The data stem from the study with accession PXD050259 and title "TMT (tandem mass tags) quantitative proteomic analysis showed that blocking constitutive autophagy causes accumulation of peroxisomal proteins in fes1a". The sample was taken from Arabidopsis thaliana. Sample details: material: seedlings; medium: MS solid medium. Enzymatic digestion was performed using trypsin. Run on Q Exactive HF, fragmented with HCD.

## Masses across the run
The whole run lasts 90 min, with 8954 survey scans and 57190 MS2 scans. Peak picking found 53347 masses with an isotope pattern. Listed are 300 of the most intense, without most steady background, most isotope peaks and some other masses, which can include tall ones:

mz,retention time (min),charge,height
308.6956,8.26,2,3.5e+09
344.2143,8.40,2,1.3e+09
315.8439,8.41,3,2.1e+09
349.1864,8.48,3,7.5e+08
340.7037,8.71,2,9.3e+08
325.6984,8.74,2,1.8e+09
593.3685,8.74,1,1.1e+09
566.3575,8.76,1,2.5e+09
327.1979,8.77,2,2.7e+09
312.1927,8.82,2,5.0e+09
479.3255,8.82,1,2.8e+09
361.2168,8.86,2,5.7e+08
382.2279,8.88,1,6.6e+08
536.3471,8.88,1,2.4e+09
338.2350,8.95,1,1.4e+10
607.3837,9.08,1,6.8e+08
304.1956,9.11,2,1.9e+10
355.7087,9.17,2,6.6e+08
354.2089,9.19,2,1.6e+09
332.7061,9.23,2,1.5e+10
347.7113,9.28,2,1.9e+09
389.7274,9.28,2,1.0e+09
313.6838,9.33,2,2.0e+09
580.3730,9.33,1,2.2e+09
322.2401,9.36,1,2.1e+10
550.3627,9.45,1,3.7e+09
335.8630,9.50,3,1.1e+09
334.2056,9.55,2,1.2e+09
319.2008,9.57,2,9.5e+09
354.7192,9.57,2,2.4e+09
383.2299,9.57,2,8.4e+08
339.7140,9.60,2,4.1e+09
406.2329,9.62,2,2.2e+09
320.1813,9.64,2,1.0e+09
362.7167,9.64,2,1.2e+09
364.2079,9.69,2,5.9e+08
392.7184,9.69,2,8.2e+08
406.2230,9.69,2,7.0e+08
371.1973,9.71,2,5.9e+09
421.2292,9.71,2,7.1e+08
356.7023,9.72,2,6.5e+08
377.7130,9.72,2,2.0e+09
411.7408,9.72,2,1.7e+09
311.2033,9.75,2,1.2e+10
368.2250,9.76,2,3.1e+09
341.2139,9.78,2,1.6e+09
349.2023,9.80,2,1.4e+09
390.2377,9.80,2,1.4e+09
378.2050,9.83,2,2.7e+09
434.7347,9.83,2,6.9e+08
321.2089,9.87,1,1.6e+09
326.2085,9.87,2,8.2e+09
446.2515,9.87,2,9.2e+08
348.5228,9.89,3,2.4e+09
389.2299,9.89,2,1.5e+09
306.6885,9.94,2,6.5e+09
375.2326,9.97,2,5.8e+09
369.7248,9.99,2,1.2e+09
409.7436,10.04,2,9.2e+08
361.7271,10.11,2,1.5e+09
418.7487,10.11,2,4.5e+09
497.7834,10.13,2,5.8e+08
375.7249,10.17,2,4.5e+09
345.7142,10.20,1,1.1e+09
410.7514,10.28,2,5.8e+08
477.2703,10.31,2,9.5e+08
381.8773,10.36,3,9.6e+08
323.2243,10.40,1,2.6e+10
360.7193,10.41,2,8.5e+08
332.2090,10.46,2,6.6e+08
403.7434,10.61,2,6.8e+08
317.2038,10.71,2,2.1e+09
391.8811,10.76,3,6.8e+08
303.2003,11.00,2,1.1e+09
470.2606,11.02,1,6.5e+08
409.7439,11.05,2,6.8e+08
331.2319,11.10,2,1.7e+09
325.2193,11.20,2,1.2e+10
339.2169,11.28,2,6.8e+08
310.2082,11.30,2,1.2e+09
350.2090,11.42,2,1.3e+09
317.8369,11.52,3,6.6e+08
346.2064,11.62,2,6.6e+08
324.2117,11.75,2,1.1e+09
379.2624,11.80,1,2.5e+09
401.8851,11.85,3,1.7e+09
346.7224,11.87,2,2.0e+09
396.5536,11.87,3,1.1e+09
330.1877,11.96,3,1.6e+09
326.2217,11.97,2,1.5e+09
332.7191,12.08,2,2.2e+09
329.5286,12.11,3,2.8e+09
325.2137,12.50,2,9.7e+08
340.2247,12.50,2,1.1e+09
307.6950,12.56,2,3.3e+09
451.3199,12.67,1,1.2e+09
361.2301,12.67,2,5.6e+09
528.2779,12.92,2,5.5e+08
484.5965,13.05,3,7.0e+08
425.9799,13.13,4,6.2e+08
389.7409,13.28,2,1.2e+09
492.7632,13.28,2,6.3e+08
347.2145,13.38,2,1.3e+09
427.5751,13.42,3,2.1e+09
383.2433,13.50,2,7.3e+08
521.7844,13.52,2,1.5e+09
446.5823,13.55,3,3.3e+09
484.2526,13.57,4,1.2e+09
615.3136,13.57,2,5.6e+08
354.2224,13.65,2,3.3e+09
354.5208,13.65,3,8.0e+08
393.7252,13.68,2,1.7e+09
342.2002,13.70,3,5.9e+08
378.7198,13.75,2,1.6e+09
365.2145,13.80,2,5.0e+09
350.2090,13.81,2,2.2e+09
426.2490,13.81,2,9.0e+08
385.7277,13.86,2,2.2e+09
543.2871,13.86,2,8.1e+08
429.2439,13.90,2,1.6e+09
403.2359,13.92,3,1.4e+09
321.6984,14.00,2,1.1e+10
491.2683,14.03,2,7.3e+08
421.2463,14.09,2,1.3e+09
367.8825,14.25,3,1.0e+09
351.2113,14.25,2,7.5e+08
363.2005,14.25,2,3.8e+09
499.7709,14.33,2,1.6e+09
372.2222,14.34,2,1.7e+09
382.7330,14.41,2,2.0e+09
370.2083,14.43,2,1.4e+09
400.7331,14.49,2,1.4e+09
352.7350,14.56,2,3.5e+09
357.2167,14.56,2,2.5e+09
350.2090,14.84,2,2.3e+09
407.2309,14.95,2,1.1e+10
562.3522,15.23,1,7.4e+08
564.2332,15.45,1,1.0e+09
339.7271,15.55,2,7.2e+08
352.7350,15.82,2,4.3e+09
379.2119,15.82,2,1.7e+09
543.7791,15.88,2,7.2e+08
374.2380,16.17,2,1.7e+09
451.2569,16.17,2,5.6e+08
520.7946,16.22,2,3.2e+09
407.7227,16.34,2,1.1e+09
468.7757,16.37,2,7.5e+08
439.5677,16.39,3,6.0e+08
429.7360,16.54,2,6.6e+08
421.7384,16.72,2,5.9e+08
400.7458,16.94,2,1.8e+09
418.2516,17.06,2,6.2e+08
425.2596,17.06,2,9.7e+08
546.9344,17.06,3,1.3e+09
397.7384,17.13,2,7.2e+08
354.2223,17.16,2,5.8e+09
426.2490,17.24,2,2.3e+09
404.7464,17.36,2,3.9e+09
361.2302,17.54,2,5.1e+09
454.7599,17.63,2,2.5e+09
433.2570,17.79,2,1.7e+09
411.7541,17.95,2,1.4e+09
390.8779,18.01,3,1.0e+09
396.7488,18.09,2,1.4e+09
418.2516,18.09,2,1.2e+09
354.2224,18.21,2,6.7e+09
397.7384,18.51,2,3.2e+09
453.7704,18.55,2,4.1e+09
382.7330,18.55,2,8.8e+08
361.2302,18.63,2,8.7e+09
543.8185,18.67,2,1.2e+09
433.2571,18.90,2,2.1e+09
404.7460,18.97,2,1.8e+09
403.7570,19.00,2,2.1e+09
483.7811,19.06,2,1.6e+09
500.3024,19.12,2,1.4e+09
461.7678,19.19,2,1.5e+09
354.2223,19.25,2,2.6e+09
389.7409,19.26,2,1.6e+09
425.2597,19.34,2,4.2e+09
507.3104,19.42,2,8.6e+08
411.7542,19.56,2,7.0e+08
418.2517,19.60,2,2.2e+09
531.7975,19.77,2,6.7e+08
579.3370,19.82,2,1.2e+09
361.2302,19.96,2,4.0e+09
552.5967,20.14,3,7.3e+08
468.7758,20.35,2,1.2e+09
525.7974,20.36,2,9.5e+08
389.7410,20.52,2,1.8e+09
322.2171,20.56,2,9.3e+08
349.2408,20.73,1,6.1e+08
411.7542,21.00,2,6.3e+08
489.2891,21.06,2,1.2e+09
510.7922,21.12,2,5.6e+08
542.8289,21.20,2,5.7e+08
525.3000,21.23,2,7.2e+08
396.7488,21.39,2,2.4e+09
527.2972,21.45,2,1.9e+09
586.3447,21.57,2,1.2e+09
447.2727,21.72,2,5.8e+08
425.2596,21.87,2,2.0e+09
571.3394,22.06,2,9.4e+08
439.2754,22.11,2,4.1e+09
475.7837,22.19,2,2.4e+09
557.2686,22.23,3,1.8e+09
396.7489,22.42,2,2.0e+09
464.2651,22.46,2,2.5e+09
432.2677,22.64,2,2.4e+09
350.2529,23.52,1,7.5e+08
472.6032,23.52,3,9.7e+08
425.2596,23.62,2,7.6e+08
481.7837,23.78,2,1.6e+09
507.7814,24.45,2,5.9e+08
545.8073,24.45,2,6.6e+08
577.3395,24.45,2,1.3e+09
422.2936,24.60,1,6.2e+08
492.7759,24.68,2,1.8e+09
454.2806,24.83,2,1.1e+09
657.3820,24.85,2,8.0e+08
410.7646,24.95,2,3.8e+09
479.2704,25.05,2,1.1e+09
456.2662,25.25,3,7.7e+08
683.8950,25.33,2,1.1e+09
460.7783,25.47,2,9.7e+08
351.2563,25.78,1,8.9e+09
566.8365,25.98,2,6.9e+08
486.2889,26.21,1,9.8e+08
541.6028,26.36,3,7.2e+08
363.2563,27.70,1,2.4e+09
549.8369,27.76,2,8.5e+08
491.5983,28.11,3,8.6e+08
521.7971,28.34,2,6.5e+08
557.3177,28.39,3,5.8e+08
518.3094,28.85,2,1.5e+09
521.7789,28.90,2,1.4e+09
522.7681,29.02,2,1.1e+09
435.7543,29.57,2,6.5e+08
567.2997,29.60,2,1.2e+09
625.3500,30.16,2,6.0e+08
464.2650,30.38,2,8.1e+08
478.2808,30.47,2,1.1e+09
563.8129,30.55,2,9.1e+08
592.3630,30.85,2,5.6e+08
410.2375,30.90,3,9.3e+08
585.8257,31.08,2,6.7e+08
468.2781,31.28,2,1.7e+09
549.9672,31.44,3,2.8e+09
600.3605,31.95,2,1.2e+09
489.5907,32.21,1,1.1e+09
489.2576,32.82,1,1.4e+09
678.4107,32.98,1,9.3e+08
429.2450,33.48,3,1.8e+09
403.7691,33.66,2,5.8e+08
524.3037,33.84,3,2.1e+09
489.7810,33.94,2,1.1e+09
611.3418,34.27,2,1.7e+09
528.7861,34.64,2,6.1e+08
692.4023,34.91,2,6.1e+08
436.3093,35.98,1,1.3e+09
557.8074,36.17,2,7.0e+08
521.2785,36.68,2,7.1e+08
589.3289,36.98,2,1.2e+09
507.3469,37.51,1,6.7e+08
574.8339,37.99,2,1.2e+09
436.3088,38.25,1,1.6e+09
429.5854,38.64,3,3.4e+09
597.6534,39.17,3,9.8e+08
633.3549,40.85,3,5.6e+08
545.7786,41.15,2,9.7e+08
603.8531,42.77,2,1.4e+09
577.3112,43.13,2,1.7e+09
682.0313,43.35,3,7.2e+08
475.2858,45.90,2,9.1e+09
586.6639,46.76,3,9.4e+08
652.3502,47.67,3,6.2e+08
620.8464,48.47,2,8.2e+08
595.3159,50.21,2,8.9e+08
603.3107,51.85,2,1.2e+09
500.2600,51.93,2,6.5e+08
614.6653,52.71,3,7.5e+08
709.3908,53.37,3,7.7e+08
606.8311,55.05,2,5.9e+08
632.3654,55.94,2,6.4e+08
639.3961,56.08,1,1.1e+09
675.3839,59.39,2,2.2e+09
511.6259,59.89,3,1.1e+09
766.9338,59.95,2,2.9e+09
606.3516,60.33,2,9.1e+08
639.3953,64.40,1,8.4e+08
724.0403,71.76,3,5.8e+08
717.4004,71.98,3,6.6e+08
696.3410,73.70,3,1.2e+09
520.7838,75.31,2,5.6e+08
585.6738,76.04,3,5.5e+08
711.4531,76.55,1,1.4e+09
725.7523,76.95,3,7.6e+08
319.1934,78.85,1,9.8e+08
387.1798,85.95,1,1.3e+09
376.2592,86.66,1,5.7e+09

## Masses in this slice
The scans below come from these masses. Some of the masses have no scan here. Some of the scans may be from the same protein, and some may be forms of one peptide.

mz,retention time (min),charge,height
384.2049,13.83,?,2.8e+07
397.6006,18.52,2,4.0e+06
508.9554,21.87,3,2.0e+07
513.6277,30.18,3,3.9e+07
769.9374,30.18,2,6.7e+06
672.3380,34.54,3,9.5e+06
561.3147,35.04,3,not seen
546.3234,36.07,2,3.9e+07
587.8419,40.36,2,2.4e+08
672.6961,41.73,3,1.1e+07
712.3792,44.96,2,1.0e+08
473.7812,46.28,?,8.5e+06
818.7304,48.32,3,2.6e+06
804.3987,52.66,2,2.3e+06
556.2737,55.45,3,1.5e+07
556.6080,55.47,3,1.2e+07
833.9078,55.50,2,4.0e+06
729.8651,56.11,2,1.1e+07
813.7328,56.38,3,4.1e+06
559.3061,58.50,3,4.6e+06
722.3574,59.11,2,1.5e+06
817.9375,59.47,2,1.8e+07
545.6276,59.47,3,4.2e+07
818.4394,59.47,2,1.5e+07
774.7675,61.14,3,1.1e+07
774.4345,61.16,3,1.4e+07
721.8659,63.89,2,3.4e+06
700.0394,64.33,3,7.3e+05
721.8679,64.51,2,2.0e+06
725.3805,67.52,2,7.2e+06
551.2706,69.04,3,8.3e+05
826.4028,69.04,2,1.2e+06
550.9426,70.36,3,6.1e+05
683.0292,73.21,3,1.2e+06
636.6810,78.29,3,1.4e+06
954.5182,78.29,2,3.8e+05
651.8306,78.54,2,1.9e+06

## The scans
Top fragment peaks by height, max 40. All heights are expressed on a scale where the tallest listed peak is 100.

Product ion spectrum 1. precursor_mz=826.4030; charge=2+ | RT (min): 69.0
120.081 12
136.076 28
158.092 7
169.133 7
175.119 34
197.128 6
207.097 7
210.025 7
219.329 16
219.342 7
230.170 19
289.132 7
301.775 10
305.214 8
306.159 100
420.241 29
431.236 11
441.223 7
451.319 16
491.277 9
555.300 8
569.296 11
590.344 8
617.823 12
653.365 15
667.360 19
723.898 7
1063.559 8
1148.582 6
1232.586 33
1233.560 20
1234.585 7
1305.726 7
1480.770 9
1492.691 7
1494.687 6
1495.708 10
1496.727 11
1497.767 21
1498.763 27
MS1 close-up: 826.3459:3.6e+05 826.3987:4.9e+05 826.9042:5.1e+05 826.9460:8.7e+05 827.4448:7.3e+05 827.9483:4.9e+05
First choice: (+304.21)-N(+0.98)AVESYVYDMR
Posterior probability: 99%
Source protein: Heat shock 70 kDa protein 15 (HSP70-15, F4HQD4) (or a close relative)
Interpreted peaks: immonium Y at 136.076, y1-NH3 at 158.092, y1 at 175.119, y2-NH3 at 289.132, intact tag at 305.214, y2 at 306.159, b1 at 420.241, b2 at 491.277, b3 at 590.344

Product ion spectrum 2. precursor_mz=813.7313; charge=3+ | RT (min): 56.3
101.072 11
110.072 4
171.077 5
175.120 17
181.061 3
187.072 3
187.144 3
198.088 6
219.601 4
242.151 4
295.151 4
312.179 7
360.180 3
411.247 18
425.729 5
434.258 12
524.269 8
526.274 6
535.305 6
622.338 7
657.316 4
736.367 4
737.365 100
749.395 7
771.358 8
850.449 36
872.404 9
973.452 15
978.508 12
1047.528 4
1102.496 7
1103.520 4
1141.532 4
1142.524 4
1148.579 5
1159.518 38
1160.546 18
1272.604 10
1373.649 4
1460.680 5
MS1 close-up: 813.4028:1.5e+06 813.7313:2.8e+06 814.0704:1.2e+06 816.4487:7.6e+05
First choice: (+304.21)-ETSDLQSTLGETTNMDVHR selected as M+1
Posterior probability: 99%
Source protein: Brefeldin A-inhibited guanine nucleotide-exchange protein 5 (BIG5, F4IXW2)
Interpreted peaks: immonium Q at 101.072, immonium H at 110.072, y1 at 175.120, int(GE) at 187.072, int(LQ) at 242.151, y2-NH3 at 295.151, y2 at 312.179, y3 at 411.247, b1 at 434.258, y4 at 526.274, b2 at 535.305, b3 at 622.338, y5 at 657.316, b4 at 737.365, y6 at 771.358, b5 at 850.449, y7 at 872.404, y8 at 973.452, b6 at 978.508, b7-H2O at 1047.528, y9 at 1102.496, b8-H2O at 1148.579, y10 at 1159.518, y11 at 1272.604, y12 at 1373.649, y13 at 1460.680

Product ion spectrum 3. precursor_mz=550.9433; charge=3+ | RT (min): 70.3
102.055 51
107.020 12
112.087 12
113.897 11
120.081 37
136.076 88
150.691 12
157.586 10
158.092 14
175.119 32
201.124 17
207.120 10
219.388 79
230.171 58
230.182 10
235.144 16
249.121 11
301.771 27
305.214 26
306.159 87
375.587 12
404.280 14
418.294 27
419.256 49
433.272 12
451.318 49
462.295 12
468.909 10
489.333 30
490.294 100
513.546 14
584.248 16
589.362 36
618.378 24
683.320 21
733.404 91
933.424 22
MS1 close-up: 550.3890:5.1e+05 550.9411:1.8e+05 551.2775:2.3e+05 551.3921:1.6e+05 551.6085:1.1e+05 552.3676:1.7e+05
Against scan 1, the neutral mass is about 0.98 Da lighter. The peaks in common include scan 1's y1 and y2. Shifted by that mass: that scan's b1 to 419.256, b2 to 490.294, b3 to 589.362.
First choice: (+304.21)-NAVESYVYDMR
Posterior probability: 99%
Source protein: Heat shock 70 kDa protein 15 (HSP70-15, F4HQD4) (or a close relative)
Interpreted peaks: immonium E at 102.055, immonium R-NH3 at 112.087, immonium Y at 136.076, y1-NH3 at 158.092, y1 at 175.119, intact tag at 305.214, y2 at 306.159, b1 at 419.256, a2 at 462.295, b2 at 490.294, y4 at 584.248, b3 at 589.362, y5 at 683.320

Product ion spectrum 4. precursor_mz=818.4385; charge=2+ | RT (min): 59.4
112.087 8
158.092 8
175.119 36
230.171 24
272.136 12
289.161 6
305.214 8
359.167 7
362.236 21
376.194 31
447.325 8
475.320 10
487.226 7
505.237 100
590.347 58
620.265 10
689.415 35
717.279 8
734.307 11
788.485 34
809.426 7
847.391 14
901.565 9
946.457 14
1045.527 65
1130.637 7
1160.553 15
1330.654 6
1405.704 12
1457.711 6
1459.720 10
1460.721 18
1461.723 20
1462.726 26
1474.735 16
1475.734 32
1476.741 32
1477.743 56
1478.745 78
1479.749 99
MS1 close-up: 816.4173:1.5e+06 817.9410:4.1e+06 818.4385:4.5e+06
First choice: (+304.21)-GIDVVLNDESNR selected as M+1
Posterior probability: 99%
Source protein: Heat shock 70 kDa protein 15 (HSP70-15, F4HQD4) (or a close relative)
Interpreted peaks: immonium R-NH3 at 112.087, y1-NH3 at 158.092, y1 at 175.119, y2-NH3 at 272.136, y2 at 289.161, intact tag at 305.214, y3-NH3 at 359.167, b1 at 362.236, y3 at 376.194, a2 at 447.325, b2 at 475.320, y4-H2O at 487.226, y4 at 505.237, b3 at 590.347, y5 at 620.265, b4 at 689.415, y6-NH3 at 717.279, y6 at 734.307, b5 at 788.485, precursor-NH3^2+ at 809.426, y7 at 847.391, b6 at 901.565, y8 at 946.457, y9 at 1045.527, b8 at 1130.637, y10 at 1160.553

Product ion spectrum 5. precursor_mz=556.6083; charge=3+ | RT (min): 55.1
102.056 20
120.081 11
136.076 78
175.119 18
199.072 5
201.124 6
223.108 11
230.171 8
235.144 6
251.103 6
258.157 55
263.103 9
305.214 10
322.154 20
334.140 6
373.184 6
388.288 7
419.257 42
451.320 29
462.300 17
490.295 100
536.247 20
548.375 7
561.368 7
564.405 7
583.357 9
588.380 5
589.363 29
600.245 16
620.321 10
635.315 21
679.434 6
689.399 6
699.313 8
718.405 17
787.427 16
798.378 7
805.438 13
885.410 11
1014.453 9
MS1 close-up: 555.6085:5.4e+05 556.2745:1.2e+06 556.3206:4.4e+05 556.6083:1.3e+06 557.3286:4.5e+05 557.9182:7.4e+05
First choice: (+304.21)-NAVESYVYDM(+15.99)R selected as M+1
Posterior probability: 99%
Source protein: Heat shock 70 kDa protein 15 (HSP70-15, F4HQD4) (or a close relative)
Interpreted peaks: immonium E at 102.056, immonium Y at 136.076, y1 at 175.119, int(SY-CO) at 223.108, int(SY) at 251.103, y2-CH4SO at 258.157, intact tag at 305.214, y2 at 322.154, y3-CH4SO at 373.184, b1 at 419.257, a2 at 462.300, b2 at 490.295, y4-CH4SO at 536.247, a3 at 561.368, b3 at 589.363, y4 at 600.245, y5-CH4SO at 635.315, y5 at 699.313, b4 at 718.405, b5-H2O at 787.427, y6-CH4SO at 798.378, b5 at 805.438, y7-CH4SO at 885.410, y8-CH4SO at 1014.453

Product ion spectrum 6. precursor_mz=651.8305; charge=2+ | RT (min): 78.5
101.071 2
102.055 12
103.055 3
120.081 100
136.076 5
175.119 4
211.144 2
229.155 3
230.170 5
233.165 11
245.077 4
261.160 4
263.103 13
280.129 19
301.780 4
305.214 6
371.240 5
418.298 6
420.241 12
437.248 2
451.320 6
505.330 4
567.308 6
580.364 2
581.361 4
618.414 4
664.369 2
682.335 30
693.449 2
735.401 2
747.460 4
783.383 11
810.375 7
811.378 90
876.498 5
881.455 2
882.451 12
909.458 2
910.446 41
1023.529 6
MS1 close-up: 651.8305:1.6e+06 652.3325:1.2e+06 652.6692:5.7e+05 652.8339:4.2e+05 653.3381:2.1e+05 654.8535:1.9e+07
First choice: (+304.21)-DFDEVLFN
Posterior probability: 98%
Source protein: Heat shock 70 kDa protein 15 (HSP70-15, F4HQD4) (or a close relative)
Interpreted peaks: immonium E at 102.055, immonium F at 120.081, int(LF-CO) at 233.165, int(DE) at 245.077, int(LF) at 261.160, y2-NH3 at 263.103, y2 at 280.129, intact tag at 305.214, b1 at 420.241, b2 at 567.308, b3 at 682.335, a4 at 783.383, b4 at 811.378, a5 at 882.451, b5 at 910.446, b6 at 1023.529

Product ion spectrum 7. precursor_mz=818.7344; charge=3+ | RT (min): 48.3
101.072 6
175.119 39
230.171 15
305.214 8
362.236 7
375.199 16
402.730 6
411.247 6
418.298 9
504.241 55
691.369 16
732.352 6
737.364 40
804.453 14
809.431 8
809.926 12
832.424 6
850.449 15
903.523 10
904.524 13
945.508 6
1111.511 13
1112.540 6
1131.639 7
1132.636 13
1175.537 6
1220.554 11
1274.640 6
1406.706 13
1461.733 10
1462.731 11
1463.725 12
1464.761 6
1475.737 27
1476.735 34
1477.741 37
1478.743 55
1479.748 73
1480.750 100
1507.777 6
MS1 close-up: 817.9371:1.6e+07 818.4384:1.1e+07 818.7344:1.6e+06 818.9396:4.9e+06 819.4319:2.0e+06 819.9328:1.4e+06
First choice: (+304.21)-ETSDLQSTLGETTNM(+15.99)DVHR
Posterior probability: 60%
Source protein: Brefeldin A-inhibited guanine nucleotide-exchange protein 5 (BIG5, F4IXW2), if the peptide is right
Interpreted peaks: immonium Q at 101.072, y1 at 175.119, intact tag at 305.214, y3 at 411.247, b4 at 737.364, b5-H2O at 832.424, b5 at 850.449, y10-CH4SO at 1111.511
Probable co-eluting peptide: (+304.21)-GSNQLVLDEAER, charge 2, m/z 817.94; its peaks: y3 at 375.199, y4 at 504.241, b4 at 691.369, y6 at 732.352, b5 at 804.453, b6 at 903.523, b8 at 1131.639

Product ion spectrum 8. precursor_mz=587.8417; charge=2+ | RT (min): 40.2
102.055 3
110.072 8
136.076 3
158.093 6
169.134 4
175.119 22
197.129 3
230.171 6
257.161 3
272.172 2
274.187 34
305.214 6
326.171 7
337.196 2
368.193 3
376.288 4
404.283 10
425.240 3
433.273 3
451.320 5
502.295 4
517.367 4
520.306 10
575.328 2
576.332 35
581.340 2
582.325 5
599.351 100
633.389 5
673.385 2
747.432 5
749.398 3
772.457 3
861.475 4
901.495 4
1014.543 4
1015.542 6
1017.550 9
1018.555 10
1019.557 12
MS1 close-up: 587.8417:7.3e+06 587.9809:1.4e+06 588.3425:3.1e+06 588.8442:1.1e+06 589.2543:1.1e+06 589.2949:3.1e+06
First choice: (+304.21)-VGDPVEVR
Posterior probability: 99%
Source protein: Heat shock 70 kDa protein 15 (HSP70-15, F4HQD4) (or a close relative)
Interpreted peaks: immonium E at 102.055, y1-NH3 at 158.093, int(PV-CO) at 169.134, y1 at 175.119, int(PV) at 197.129, y2-NH3 at 257.161, y2 at 274.187, intact tag at 305.214, int(PVE) at 326.171, a1 at 376.288, b1 at 404.283, int(PVEV) at 425.240, y4 at 502.295, b3 at 576.332, y5-H2O at 581.340, y5-NH3 at 582.325, y5 at 599.351, b4 at 673.385, b5 at 772.457, b6 at 901.495

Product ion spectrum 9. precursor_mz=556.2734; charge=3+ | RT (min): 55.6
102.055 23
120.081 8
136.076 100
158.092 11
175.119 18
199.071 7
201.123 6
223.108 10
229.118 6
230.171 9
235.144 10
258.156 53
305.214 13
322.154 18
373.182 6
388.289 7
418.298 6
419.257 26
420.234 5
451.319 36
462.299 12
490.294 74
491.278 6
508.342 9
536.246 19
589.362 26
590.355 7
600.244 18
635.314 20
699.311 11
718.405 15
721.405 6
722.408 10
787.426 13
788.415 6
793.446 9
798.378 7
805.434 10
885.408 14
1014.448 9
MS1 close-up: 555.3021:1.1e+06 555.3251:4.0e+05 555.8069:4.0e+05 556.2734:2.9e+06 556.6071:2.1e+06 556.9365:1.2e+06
Relative to scan 3, this peptide measures about 15.99 Da heavier. The peaks in common include that scan's b1, b2, b3 and y1. Shifted by that mass: scan 3's y2 to 322.154, y4 to 600.244, y5 to 699.311.
First choice: (+304.21)-NAVESYVYDM(+15.99)R
Posterior probability: 99%
Source protein: Heat shock 70 kDa protein 15 (HSP70-15, F4HQD4) (or a close relative)
Interpreted peaks: immonium E at 102.055, immonium Y at 136.076, y1-NH3 at 158.092, y1 at 175.119, int(VE-CO) at 201.123, int(VE) at 229.118, y2-CH4SO at 258.156, intact tag at 305.214, y2 at 322.154, y3-CH4SO at 373.182, b1 at 419.257, a2 at 462.299, b2 at 490.294, y4-CH4SO at 536.246, b3 at 589.362, y4 at 600.244, y5-CH4SO at 635.314, y5 at 699.311, b4 at 718.405, b5-H2O at 787.426, b5-NH3 at 788.415, y6-CH4SO at 798.378, b5 at 805.434, y7-CH4SO at 885.408, y8-CH4SO at 1014.448

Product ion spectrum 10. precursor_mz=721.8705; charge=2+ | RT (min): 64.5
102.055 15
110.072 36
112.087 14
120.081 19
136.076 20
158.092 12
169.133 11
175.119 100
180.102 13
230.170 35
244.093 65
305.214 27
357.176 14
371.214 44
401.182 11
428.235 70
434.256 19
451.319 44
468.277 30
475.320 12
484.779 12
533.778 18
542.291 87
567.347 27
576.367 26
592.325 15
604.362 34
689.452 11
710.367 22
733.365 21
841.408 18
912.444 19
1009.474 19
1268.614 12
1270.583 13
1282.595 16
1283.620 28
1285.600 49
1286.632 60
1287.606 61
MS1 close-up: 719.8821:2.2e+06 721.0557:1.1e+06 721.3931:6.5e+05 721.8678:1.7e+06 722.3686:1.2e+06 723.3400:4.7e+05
First choice: (+304.21)-EFEMALQDR
Posterior probability: 99%
Source protein: Heat shock 70 kDa protein 15 (HSP70-15, F4HQD4) (or a close relative)
Interpreted peaks: immonium E at 102.055, immonium R-NH3 at 112.087, immonium F at 120.081, y1-NH3 at 158.092, y1 at 175.119, intact tag at 305.214, int(LQD) at 357.176, b1 at 434.256, b3 at 710.367, y6 at 733.365, b4 at 841.408, b5 at 912.444, y8 at 1009.474, b8 at 1268.614

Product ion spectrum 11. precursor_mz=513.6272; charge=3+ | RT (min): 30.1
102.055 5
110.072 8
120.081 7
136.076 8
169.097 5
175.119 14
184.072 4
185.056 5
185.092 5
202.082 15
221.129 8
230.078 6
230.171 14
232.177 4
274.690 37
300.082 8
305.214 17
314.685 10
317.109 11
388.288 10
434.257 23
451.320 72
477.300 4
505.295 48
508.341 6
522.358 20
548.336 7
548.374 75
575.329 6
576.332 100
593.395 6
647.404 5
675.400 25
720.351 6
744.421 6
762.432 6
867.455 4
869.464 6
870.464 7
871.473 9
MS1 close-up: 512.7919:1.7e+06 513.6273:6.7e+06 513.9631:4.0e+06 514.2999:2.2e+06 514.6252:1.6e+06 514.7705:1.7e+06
First choice: (+304.21)-EAAVSNDPK(+304.21)
Posterior probability: 99%
Source protein: Heat shock 70 kDa protein 15 (HSP70-15, F4HQD4)
Interpreted peaks: immonium E at 102.055, int(SN-H2O) at 184.072, int(SN) at 202.082, int(ND) at 230.078, y2^2+ at 274.690, intact tag at 305.214, int(SND) at 317.109, b1 at 434.257, y1 at 451.320, a2 at 477.300, b2 at 505.295, a3 at 548.336, y2 at 548.374, b3 at 576.332, a4 at 647.404, b4 at 675.400, b5-H2O at 744.421, b5 at 762.432

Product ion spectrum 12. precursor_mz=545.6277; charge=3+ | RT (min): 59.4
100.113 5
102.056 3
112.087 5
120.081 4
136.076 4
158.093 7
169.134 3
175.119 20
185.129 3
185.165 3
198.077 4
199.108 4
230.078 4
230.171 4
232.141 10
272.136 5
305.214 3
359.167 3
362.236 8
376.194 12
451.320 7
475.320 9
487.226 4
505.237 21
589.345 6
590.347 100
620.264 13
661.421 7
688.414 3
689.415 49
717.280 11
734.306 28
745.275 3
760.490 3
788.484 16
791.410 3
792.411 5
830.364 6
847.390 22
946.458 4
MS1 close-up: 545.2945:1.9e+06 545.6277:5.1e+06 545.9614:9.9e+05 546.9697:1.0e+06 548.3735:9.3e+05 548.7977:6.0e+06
First choice: (+304.21)-GIDVVLNDESNR
Posterior probability: 99%
Source protein: Heat shock 70 kDa protein 15 (HSP70-15, F4HQD4) (or a close relative)
Interpreted peaks: immonium E at 102.056, immonium R-NH3 at 112.087, y1-NH3 at 158.093, y1 at 175.119, int(ND) at 230.078, y2-NH3 at 272.136, intact tag at 305.214, y3-NH3 at 359.167, b1 at 362.236, y3 at 376.194, b2 at 475.320, y4-H2O at 487.226, y4 at 505.237, b3 at 590.347, y5 at 620.264, a4 at 661.421, b4 at 689.415, y6-NH3 at 717.280, y6 at 734.306, a5 at 760.490, b5 at 788.484, y7-NH3 at 830.364, y7 at 847.390, y8 at 946.458

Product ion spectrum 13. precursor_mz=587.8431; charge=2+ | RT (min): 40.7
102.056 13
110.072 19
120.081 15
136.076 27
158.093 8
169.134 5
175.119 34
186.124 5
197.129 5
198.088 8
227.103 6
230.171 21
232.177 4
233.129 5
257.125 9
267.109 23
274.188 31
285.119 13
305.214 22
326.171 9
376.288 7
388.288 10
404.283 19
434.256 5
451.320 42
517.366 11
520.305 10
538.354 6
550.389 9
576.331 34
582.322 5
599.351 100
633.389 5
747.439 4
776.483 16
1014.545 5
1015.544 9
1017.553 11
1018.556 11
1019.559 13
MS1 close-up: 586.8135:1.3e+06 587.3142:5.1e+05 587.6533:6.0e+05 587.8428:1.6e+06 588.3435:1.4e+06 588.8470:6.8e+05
The same precursor as scan 8. Recurring here: scan 8's b1, b3, y1, y2 and y5.
First choice: (+304.21)-VGDPVEVR
Posterior probability: 95%
Source protein: Heat shock 70 kDa protein 15 (HSP70-15, F4HQD4) (or a close relative)
Interpreted peaks: immonium E at 102.056, y1-NH3 at 158.093, y1 at 175.119, y2 at 274.188, intact tag at 305.214, int(PVE) at 326.171, a1 at 376.288, b1 at 404.283, b3 at 576.331, y5-NH3 at 582.322, y5 at 599.351

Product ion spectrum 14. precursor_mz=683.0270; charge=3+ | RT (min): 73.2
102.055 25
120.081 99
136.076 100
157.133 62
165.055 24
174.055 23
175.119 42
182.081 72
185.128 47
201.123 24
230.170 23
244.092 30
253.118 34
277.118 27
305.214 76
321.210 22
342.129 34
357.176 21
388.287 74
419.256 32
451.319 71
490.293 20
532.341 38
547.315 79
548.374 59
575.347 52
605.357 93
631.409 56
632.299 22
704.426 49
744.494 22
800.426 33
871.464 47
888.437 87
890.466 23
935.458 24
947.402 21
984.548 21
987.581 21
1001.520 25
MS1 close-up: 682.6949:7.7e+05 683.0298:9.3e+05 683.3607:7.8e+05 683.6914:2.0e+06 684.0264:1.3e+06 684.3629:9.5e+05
First choice: (+304.21)-NLVLAGDIEADASDSPR
Posterior probability: 90%
Source protein: Brefeldin A-inhibited guanine nucleotide-exchange protein 5 (BIG5, F4IXW2)
Interpreted peaks: immonium E at 102.055, y1 at 175.119, intact tag at 305.214, b1 at 419.256, b2 at 532.341, b3 at 631.409, y6 at 632.299, b4 at 744.494, y9 at 947.402, b7 at 987.581
Probable co-eluting peptide: (+304.21)-NAGPEDLIATEAM(+15.99)LQR, charge 3, m/z 683.69; its peaks: b2 at 490.293, b3 at 547.315, b6 at 888.437, y8 at 935.458, b7 at 1001.520

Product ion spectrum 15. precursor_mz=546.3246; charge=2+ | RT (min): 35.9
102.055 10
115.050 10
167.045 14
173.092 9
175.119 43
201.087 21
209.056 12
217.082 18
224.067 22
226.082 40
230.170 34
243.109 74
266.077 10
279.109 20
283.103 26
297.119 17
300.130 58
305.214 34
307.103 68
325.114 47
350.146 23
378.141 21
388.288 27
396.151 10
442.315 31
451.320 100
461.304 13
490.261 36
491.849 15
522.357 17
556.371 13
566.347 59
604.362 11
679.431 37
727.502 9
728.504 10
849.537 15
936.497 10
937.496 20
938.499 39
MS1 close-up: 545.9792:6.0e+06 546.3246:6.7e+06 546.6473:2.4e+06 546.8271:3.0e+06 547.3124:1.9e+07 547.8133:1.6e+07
First choice: NQGLIDK(+304.21)
Posterior probability: 99%
Source protein: Peptidyl-prolyl cis-trans isomerase FKBP19, chloroplastic (FKBP19, Q9LYR5)
Interpreted peaks: b2-NH3 at 226.082, b2 at 243.109, b3-NH3 at 283.103, b3 at 300.130, intact tag at 305.214, y1 at 451.320, y2 at 566.347, y3 at 679.431, y5 at 849.537

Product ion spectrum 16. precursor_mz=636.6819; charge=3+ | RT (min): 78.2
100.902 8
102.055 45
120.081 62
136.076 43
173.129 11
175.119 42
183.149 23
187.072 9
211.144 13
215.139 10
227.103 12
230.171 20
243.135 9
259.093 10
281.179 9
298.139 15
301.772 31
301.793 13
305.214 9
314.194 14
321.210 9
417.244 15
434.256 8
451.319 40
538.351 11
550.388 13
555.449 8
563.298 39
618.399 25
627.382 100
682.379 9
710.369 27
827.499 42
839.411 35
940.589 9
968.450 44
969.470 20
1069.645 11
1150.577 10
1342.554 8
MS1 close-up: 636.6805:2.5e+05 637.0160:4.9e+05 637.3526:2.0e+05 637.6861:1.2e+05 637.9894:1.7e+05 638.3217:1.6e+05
First choice: (+304.21)-EEFEEISIPILER
Posterior probability: 99%
Source protein: Heat shock 70 kDa protein 15 (HSP70-15, F4HQD4) (or a close relative)
Interpreted peaks: immonium E at 102.055, immonium F at 120.081, y1 at 175.119, int(IP-CO) at 183.149, int(IP) at 211.144, int(EI-CO) at 215.139, int(EI) at 243.135, int(EE) at 259.093, intact tag at 305.214, y5^2+ at 314.194, y3 at 417.244, b1 at 434.256, b2 at 563.298, y5 at 627.382, a3 at 682.379, b3 at 710.369, y7 at 827.499, b4 at 839.411, y8 at 940.589, b5 at 968.450

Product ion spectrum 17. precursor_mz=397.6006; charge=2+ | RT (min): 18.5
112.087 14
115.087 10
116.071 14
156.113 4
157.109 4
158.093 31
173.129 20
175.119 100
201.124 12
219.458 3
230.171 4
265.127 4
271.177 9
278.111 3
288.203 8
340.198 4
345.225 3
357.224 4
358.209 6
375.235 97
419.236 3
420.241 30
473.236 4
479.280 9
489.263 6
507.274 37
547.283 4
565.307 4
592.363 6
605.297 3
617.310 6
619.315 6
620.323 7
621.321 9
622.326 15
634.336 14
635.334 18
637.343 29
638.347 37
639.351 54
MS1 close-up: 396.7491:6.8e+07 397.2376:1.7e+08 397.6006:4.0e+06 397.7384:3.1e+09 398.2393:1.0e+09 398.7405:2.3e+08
First choice: none found

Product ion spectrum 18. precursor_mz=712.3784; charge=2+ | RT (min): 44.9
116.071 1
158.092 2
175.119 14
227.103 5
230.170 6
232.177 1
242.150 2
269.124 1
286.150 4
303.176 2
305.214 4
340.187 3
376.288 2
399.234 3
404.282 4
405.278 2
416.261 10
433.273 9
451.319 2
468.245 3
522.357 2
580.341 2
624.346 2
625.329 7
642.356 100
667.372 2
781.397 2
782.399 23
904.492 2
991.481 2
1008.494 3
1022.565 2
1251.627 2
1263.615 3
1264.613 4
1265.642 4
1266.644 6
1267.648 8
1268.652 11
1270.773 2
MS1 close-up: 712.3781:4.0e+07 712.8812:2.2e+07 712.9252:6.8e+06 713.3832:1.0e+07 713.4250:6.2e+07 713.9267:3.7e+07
First choice: (+304.21)-QFSDPELQR
Posterior probability: 99%
Source protein: Heat shock 70 kDa protein 15 (HSP70-15, F4HQD4) (or a close relative)
Interpreted peaks: y1-NH3 at 158.092, y1 at 175.119, int(PE) at 227.103, int(LQ) at 242.150, y2-NH3 at 286.150, y2 at 303.176, intact tag at 305.214, int(PEL) at 340.187, y3-NH3 at 399.234, a1 at 405.278, y3 at 416.261, b1 at 433.273, int(PELQ) at 468.245, b2 at 580.341, y5-H2O at 624.346, y5-NH3 at 625.329, y5 at 642.356, b3 at 667.372, b4 at 782.399, y8 at 991.481, b6 at 1008.494

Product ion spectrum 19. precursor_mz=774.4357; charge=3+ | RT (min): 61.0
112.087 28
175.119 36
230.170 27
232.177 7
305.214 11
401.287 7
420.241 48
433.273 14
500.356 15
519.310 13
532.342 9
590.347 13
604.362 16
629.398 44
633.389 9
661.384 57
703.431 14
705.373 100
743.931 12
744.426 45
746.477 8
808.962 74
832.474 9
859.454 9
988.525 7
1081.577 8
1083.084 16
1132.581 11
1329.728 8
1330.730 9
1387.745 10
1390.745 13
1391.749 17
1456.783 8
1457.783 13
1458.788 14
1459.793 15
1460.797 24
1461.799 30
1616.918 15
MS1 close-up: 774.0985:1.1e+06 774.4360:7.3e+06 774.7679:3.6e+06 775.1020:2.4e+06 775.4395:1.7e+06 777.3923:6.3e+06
First choice: (+304.21)-DVADPEVK(+304.21)DDEVLIR
Posterior probability: 99%
Source protein: Enoyl reductase (ER) domain-containing protein (At4g21580, A0A178V300)
Interpreted peaks: immonium R-NH3 at 112.087, y1 at 175.119, intact tag at 305.214, y3 at 401.287, b1 at 420.241, y4 at 500.356, b2 at 519.310, b3 at 590.347, y5 at 629.398, b4 at 705.373, y6 at 744.426, y11^2+ at 808.962, y7 at 859.454, int(PEVK(+304.21)DD) at 988.525, y11 at 1616.918

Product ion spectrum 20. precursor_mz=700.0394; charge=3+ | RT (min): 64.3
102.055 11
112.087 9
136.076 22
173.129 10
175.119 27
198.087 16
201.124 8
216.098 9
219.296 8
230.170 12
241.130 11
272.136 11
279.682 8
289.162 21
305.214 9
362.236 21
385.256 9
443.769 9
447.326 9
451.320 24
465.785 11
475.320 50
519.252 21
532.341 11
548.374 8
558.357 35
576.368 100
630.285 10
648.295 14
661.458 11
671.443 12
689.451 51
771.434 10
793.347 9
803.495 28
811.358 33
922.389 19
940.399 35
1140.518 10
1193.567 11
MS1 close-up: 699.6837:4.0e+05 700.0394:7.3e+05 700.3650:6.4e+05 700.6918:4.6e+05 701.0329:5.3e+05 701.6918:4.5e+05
First choice: unidentified

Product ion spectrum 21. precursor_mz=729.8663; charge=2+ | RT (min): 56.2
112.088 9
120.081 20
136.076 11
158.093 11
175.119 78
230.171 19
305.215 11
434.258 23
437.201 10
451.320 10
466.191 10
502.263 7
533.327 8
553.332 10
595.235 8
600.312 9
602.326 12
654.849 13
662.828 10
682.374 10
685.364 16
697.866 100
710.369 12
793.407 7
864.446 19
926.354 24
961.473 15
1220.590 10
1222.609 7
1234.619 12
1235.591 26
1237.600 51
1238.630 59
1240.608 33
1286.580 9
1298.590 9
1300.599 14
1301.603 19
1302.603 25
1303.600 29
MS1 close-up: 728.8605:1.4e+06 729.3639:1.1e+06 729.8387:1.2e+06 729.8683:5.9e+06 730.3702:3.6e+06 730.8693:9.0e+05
Against scan 10, the neutral mass is about 15.99 Da heavier. Shared peaks include scan 10's b1, b3 and y1.
First choice: (+304.21)-EFEM(+15.99)ALQDR
Posterior probability: 99%
Source protein: Heat shock 70 kDa protein 15 (HSP70-15, F4HQD4) (or a close relative)
Interpreted peaks: immonium R-NH3 at 112.088, immonium F at 120.081, y1-NH3 at 158.093, y1 at 175.119, intact tag at 305.215, b1 at 434.258, a2 at 553.332, y5 at 602.326, a3 at 682.374, y6-CH4SO at 685.364, precursor-CH4SO^2+ at 697.866, b3 at 710.369, b4-CH4SO at 793.407, b5-CH4SO at 864.446, y8-CH4SO at 961.473

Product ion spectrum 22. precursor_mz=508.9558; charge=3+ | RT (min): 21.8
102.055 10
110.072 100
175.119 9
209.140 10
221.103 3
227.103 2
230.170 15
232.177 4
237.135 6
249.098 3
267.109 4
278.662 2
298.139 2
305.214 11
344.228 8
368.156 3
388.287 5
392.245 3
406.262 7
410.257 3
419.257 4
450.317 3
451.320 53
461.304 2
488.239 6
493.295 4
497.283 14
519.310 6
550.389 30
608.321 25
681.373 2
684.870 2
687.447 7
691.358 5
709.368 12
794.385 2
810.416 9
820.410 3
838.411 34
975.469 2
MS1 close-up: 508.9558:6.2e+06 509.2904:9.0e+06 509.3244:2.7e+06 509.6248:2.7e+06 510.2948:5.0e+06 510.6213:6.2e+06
First choice: (+304.21)-TSDTEHVK(+304.21)
Posterior probability: 99%
Source protein: GLABROUS1 enhancer-binding protein-like (GEBPL, Q9SB42)
Interpreted peaks: immonium E at 102.055, immonium H at 110.072, int(HV-CO) at 209.140, int(HV) at 237.135, int(EH-H2O) at 249.098, int(EH) at 267.109, intact tag at 305.214, y3^2+ at 344.228, int(TEH) at 368.156, b1 at 406.262, y1 at 451.320, b6^2+ at 488.239, b2 at 493.295, y2 at 550.389, b3 at 608.321, a4 at 681.373, y3 at 687.447, b4-H2O at 691.358, b4 at 709.368, a5 at 810.416, b5 at 838.411, b6 at 975.469

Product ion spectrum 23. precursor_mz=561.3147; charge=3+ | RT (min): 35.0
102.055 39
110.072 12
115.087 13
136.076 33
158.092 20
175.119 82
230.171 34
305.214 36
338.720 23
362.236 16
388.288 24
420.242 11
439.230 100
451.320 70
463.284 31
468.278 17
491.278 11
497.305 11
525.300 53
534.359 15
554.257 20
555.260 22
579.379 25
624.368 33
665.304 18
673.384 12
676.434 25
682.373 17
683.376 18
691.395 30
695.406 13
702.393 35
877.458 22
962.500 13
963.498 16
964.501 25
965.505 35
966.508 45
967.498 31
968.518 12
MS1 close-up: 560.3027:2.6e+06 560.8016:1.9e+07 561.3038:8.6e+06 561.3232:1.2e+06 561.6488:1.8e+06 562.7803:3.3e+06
First choice: (+304.21)-TGVEADEPQK(+304.21)
Posterior probability: 98%
Source protein: Brefeldin A-inhibited guanine nucleotide-exchange protein 5 (BIG5, F4IXW2)
Interpreted peaks: immonium E at 102.055, intact tag at 305.214, y3^2+ at 338.720, y1 at 451.320, b2 at 463.284, a3 at 534.359, y2 at 579.379, b4-H2O at 673.384, y3 at 676.434, b4 at 691.395, b6 at 877.458

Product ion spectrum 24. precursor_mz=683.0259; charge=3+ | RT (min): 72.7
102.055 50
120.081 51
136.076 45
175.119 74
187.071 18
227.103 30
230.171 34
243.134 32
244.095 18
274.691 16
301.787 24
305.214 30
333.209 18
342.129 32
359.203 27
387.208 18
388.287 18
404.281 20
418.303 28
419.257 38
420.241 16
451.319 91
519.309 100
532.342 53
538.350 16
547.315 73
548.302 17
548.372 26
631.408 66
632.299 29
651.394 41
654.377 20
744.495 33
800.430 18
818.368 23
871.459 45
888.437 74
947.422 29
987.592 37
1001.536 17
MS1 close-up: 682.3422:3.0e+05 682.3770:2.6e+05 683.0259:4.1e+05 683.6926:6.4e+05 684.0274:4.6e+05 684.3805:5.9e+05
The same precursor as scan 14. Shared peaks include scan 14's b1, b2, b3, b4, b7, y1, y6 and y9.
First choice: (+304.21)-NLVLAGDIEADASDSPR
Posterior probability: 99%
Source protein: Brefeldin A-inhibited guanine nucleotide-exchange protein 5 (BIG5, F4IXW2)
Interpreted peaks: immonium E at 102.055, y1 at 175.119, int(AGD) at 244.095, intact tag at 305.214, y3 at 359.203, b1 at 419.257, b2 at 532.342, b3 at 631.408, y6 at 632.299, b4 at 744.495, y8 at 818.368, y9 at 947.422, b7 at 987.592

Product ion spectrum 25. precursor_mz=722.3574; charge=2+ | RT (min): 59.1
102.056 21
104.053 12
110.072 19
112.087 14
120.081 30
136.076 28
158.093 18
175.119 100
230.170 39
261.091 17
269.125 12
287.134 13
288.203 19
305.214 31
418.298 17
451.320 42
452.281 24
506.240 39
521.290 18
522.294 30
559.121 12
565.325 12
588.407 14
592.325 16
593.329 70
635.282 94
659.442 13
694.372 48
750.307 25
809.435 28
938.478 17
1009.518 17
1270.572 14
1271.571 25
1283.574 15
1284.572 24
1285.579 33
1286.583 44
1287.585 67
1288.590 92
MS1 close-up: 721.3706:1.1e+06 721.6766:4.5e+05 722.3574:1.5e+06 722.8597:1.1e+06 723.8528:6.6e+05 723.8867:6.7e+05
First choice: (+304.21)-FIEDEAMER
Posterior probability: 99%
Source protein: Probable ribosome-binding factor A, chloroplastic (At4g34730, O65693)
Interpreted peaks: immonium E at 102.056, immonium M at 104.053, immonium R-NH3 at 112.087, immonium F at 120.081, y1-NH3 at 158.093, y1 at 175.119, y2-NH3 at 287.134, intact tag at 305.214, b1 at 452.281, y4 at 506.240, y5 at 635.282, y6 at 750.307, b4 at 809.435, b5 at 938.478, b6 at 1009.518

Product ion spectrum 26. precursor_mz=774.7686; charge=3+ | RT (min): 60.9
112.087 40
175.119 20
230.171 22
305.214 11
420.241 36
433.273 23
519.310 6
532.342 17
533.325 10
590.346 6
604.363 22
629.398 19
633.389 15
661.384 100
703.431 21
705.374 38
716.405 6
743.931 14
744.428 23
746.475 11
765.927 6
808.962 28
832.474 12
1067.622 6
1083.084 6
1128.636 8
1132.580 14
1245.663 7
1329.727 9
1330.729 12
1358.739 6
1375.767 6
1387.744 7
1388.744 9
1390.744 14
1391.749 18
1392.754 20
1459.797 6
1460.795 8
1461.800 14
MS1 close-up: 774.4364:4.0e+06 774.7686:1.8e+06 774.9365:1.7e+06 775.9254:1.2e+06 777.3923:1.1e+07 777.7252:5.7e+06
First choice: (+304.21)-DVADPEVK(+304.21)DDEVLIR selected as M+1
Posterior probability: 99%
Source protein: Enoyl reductase (ER) domain-containing protein (At4g21580, A0A178V300)
Interpreted peaks: immonium R-NH3 at 112.087, y1 at 175.119, intact tag at 305.214, b1 at 420.241, b2 at 519.310, b3 at 590.346, y5 at 629.398, b4 at 705.374, y6 at 744.428, y11^2+ at 808.962

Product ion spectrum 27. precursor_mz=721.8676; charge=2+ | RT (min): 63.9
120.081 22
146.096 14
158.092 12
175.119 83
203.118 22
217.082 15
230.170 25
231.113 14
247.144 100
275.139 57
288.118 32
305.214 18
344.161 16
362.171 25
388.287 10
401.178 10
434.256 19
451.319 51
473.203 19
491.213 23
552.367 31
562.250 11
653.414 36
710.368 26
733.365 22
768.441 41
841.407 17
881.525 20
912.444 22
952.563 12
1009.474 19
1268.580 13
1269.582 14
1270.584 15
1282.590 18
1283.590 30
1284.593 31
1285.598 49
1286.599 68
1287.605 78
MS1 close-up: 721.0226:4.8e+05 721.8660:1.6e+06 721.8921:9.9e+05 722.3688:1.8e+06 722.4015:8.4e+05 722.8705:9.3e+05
Same precursor as scan 10. The peaks in common include scan 10's b1, b3, b4, b5, y1, y6 and y8.
First choice: (+304.21)-EFEMALQDR
Posterior probability: 99%
Source protein: Heat shock 70 kDa protein 15 (HSP70-15, F4HQD4) (or a close relative)
Interpreted peaks: immonium F at 120.081, y1-NH3 at 158.092, y1 at 175.119, intact tag at 305.214, y3-NH3 at 401.178, b1 at 434.256, b3 at 710.368, y6 at 733.365, b4 at 841.407, b5 at 912.444, y8 at 1009.474

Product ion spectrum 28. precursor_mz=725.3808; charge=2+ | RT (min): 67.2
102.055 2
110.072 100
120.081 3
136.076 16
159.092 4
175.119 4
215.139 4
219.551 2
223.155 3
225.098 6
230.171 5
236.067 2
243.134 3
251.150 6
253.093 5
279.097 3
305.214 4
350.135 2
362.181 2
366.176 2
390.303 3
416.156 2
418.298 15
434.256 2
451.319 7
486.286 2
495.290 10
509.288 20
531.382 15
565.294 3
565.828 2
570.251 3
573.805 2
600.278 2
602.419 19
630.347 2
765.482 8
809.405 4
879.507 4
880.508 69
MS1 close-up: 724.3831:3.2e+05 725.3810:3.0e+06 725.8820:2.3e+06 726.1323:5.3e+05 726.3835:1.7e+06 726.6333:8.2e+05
First choice: (+304.21)-LIAYDHLEGD
Posterior probability: 99%
Source protein: Brefeldin A-inhibited guanine nucleotide-exchange protein 5 (BIG5, F4IXW2)
Interpreted peaks: immonium E at 102.055, immonium H at 110.072, immonium Y at 136.076, int(LE-CO) at 215.139, int(HL-CO) at 223.155, int(DH-CO) at 225.098, int(LE) at 243.134, int(HL) at 251.150, int(DH) at 253.093, int(YD) at 279.097, intact tag at 305.214, int(AYD) at 350.135, int(DHL) at 366.176, a1 at 390.303, int(YDH) at 416.156, b1 at 418.298, b6^2+ at 509.288, b2 at 531.382, b7^2+ at 565.828, y5 at 570.251, b3 at 602.419, b8^2+ at 630.347, b4 at 765.482, b5 at 880.508

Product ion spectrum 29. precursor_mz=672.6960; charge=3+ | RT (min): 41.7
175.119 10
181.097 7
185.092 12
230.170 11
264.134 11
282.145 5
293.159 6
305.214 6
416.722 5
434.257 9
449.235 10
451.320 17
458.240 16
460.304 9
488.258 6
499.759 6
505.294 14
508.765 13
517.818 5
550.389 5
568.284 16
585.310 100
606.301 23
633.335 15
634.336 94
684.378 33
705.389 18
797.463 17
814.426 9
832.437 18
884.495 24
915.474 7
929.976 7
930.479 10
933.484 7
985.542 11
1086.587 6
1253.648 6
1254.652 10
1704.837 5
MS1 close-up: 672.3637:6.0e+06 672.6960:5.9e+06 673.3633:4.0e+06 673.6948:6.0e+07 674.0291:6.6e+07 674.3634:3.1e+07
First choice: (+304.21)-GEDPYDDNVVRK(+304.21) selected as M+1
Posterior probability: 80%
Source protein: Probable fructokinase-6, chloroplastic (At1g66430, Q9C524), if the peptide is right
Interpreted peaks: intact tag at 305.214, y1 at 451.320, y5^2+ at 460.304, y6^2+ at 517.818, b3 at 606.301, y9^2+ at 705.389

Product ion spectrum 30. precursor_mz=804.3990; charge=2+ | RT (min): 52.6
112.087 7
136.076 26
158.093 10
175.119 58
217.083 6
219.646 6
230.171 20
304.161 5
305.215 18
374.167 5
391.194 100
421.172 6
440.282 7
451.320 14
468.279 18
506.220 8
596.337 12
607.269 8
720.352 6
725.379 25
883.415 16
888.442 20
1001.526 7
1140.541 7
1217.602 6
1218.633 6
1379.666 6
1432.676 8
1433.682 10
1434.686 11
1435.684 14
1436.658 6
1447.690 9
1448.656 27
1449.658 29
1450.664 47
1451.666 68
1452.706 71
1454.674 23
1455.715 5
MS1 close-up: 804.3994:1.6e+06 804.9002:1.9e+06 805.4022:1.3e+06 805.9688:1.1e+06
First choice: (+304.21)-YQEYITDSER
Posterior probability: 99%
Source protein: Heat shock 70 kDa protein 15 (HSP70-15, F4HQD4) (or a close relative)
Interpreted peaks: immonium R-NH3 at 112.087, immonium Y at 136.076, y1-NH3 at 158.093, y1 at 175.119, int(TD) at 217.083, y2 at 304.161, intact tag at 305.215, y3-NH3 at 374.167, y3 at 391.194, int(QEY) at 421.172, a1 at 440.282, b1 at 468.279, y4 at 506.220, b2 at 596.337, y5 at 607.269, y6 at 720.352, b3 at 725.379, y7 at 883.415, b4 at 888.442, b5 at 1001.526, b7 at 1217.602, b9 at 1433.682, b9 13C at 1434.686, b9 13C2 at 1435.684

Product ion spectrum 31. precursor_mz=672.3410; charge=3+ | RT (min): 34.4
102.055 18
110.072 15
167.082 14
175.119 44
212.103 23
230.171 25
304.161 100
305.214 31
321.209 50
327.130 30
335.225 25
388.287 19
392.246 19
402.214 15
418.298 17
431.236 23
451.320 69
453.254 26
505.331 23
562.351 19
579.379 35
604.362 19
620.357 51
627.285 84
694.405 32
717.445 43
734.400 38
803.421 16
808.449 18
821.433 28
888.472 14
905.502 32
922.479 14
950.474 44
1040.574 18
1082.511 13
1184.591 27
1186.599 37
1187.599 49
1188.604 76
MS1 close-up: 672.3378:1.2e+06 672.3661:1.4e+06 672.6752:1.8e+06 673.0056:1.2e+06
First choice: (+304.21)-SLDNSEC(+57.02)PNDQK(+304.21)
Posterior probability: 99%
Source protein: Brefeldin A-inhibited guanine nucleotide-exchange protein 5 (BIG5, F4IXW2)
Interpreted peaks: immonium E at 102.055, intact tag at 305.214, int(PND) at 327.130, b1 at 392.246, y1 at 451.320, y5^2+ at 453.254, b2 at 505.331, y2-NH3 at 562.351, y2 at 579.379, b3 at 620.357, y3 at 694.405, b4 at 734.400, b5-H2O at 803.421, y4 at 808.449, b5 at 821.433, y5-NH3 at 888.472, y5 at 905.502, a6 at 922.479, b6 at 950.474

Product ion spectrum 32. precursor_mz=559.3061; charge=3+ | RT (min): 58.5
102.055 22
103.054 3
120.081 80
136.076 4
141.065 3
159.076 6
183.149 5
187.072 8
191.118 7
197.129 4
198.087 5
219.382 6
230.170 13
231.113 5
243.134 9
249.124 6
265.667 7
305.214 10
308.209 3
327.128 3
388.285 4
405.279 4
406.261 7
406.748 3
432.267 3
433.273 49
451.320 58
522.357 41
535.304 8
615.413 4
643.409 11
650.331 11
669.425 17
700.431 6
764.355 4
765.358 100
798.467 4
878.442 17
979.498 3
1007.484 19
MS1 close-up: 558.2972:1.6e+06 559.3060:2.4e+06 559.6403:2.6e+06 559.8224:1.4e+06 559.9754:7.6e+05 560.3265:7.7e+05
First choice: (+304.21)-TEDDIEFAK(+304.21)
Posterior probability: 99%
Source protein: GLABROUS1 enhancer-binding protein-like (GEBPL, Q9SB42)
Interpreted peaks: immonium E at 102.055, immonium F at 120.081, int(IE) at 243.134, intact tag at 305.214, b1 at 406.261, y1 at 451.320, y2 at 522.357, b2 at 535.304, b3 at 650.331, y3 at 669.425, b4 at 765.358, y4 at 798.467, b5 at 878.442, b6 at 1007.484

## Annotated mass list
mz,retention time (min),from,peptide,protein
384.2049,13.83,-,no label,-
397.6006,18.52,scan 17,no label,-
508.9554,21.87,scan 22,(+304.21)-TSDTEHVK(+304.21),GEBPL
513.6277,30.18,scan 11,(+304.21)-EAAVSNDPK(+304.21),HSP70-15
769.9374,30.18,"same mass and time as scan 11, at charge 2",(+304.21)-EAAVSNDPK(+304.21),HSP70-15
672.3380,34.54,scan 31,(+304.21)-SLDNSEC(+57.02)PNDQK(+304.21),BIG5
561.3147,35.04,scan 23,(+304.21)-TGVEADEPQK(+304.21),BIG5
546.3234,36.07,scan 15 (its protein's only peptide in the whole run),NQGLIDK(+304.21),FKBP19 (rests on one peptide)
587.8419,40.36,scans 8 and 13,(+304.21)-VGDPVEVR,HSP70-15 (or a close relative)
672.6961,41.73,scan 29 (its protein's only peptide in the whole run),(+304.21)-GEDPYDDNVVRK(+304.21) selected as M+1 (uncertain),"At1g66430, if the peptide is right (rests on one peptide)"
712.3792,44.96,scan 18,(+304.21)-QFSDPELQR,HSP70-15 (or a close relative)
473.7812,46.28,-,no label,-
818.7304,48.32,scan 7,(+304.21)-ETSDLQSTLGETTNM(+15.99)DVHR (uncertain),"BIG5, if the peptide is right"
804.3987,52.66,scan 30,(+304.21)-YQEYITDSER,HSP70-15 (or a close relative)
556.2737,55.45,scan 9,(+304.21)-NAVESYVYDM(+15.99)R,HSP70-15 (or a close relative)
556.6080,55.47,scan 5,(+304.21)-NAVESYVYDM(+15.99)R selected as M+1,HSP70-15 (or a close relative)
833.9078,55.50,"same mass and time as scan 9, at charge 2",(+304.21)-NAVESYVYDM(+15.99)R,HSP70-15 (or a close relative)
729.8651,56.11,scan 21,(+304.21)-EFEM(+15.99)ALQDR,HSP70-15 (or a close relative)
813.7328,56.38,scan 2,(+304.21)-ETSDLQSTLGETTNMDVHR selected as M+1,BIG5
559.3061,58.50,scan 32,(+304.21)-TEDDIEFAK(+304.21),GEBPL
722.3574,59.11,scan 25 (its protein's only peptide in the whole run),(+304.21)-FIEDEAMER,At4g34730 (rests on one peptide)
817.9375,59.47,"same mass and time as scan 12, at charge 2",(+304.21)-GIDVVLNDESNR,HSP70-15 (or a close relative)
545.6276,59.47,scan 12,(+304.21)-GIDVVLNDESNR,HSP70-15 (or a close relative)
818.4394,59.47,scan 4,(+304.21)-GIDVVLNDESNR selected as M+1,HSP70-15 (or a close relative)
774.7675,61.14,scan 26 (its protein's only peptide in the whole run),(+304.21)-DVADPEVK(+304.21)DDEVLIR selected as M+1,Enoyl reductase (ER) domain-containing protein (A0A178V300) (rests on one peptide)
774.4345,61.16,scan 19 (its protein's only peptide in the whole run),(+304.21)-DVADPEVK(+304.21)DDEVLIR,Enoyl reductase (ER) domain-containing protein (A0A178V300) (rests on one peptide)
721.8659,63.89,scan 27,(+304.21)-EFEMALQDR,HSP70-15 (or a close relative)
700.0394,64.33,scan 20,no label,-
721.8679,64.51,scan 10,(+304.21)-EFEMALQDR,HSP70-15 (or a close relative)
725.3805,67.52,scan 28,(+304.21)-LIAYDHLEGD,BIG5
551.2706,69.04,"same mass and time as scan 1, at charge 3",(+304.21)-N(+0.98)AVESYVYDMR,HSP70-15 (or a close relative)
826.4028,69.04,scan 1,(+304.21)-N(+0.98)AVESYVYDMR,HSP70-15 (or a close relative)
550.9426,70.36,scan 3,(+304.21)-NAVESYVYDMR,HSP70-15 (or a close relative)
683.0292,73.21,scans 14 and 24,(+304.21)-NLVLAGDIEADASDSPR,BIG5
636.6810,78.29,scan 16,(+304.21)-EEFEEISIPILER,HSP70-15 (or a close relative)
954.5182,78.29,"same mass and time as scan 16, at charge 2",(+304.21)-EEFEEISIPILER,HSP70-15 (or a close relative)
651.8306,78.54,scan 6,(+304.21)-DFDEVLFN,HSP70-15 (or a close relative)

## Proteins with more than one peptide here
- Scans 1, 3, 4, 5, 6, 8, 9, 10, 11, 12, 13, 16, 18, 21, 27 and 30: 9 peptides of Heat shock 70 kDa protein 15 (HSP70-15, F4HQD4). These scans cover residues 22-33, 74-82, 233-240, 301-313, 606-614, 624-634, 641-650, 686-693 and 716-724 of its 831 residues. 8 of the peptides could also come from a close relative.
- Scans 2, 14, 23, 24, 28 and 31: 5 peptides of Brefeldin A-inhibited guanine nucleotide-exchange protein 5 (BIG5, F4IXW2). These scans cover residues 61-70, 133-142, 443-454, 1404-1420 and 1657-1675 of its 1739 residues. Scan 7 may belong here too.
- Scans 22 and 32: 2 peptides of GLABROUS1 enhancer-binding protein-like (GEBPL, Q9SB42). These scans cover residues 114-121 and 215-223 of its 368 residues.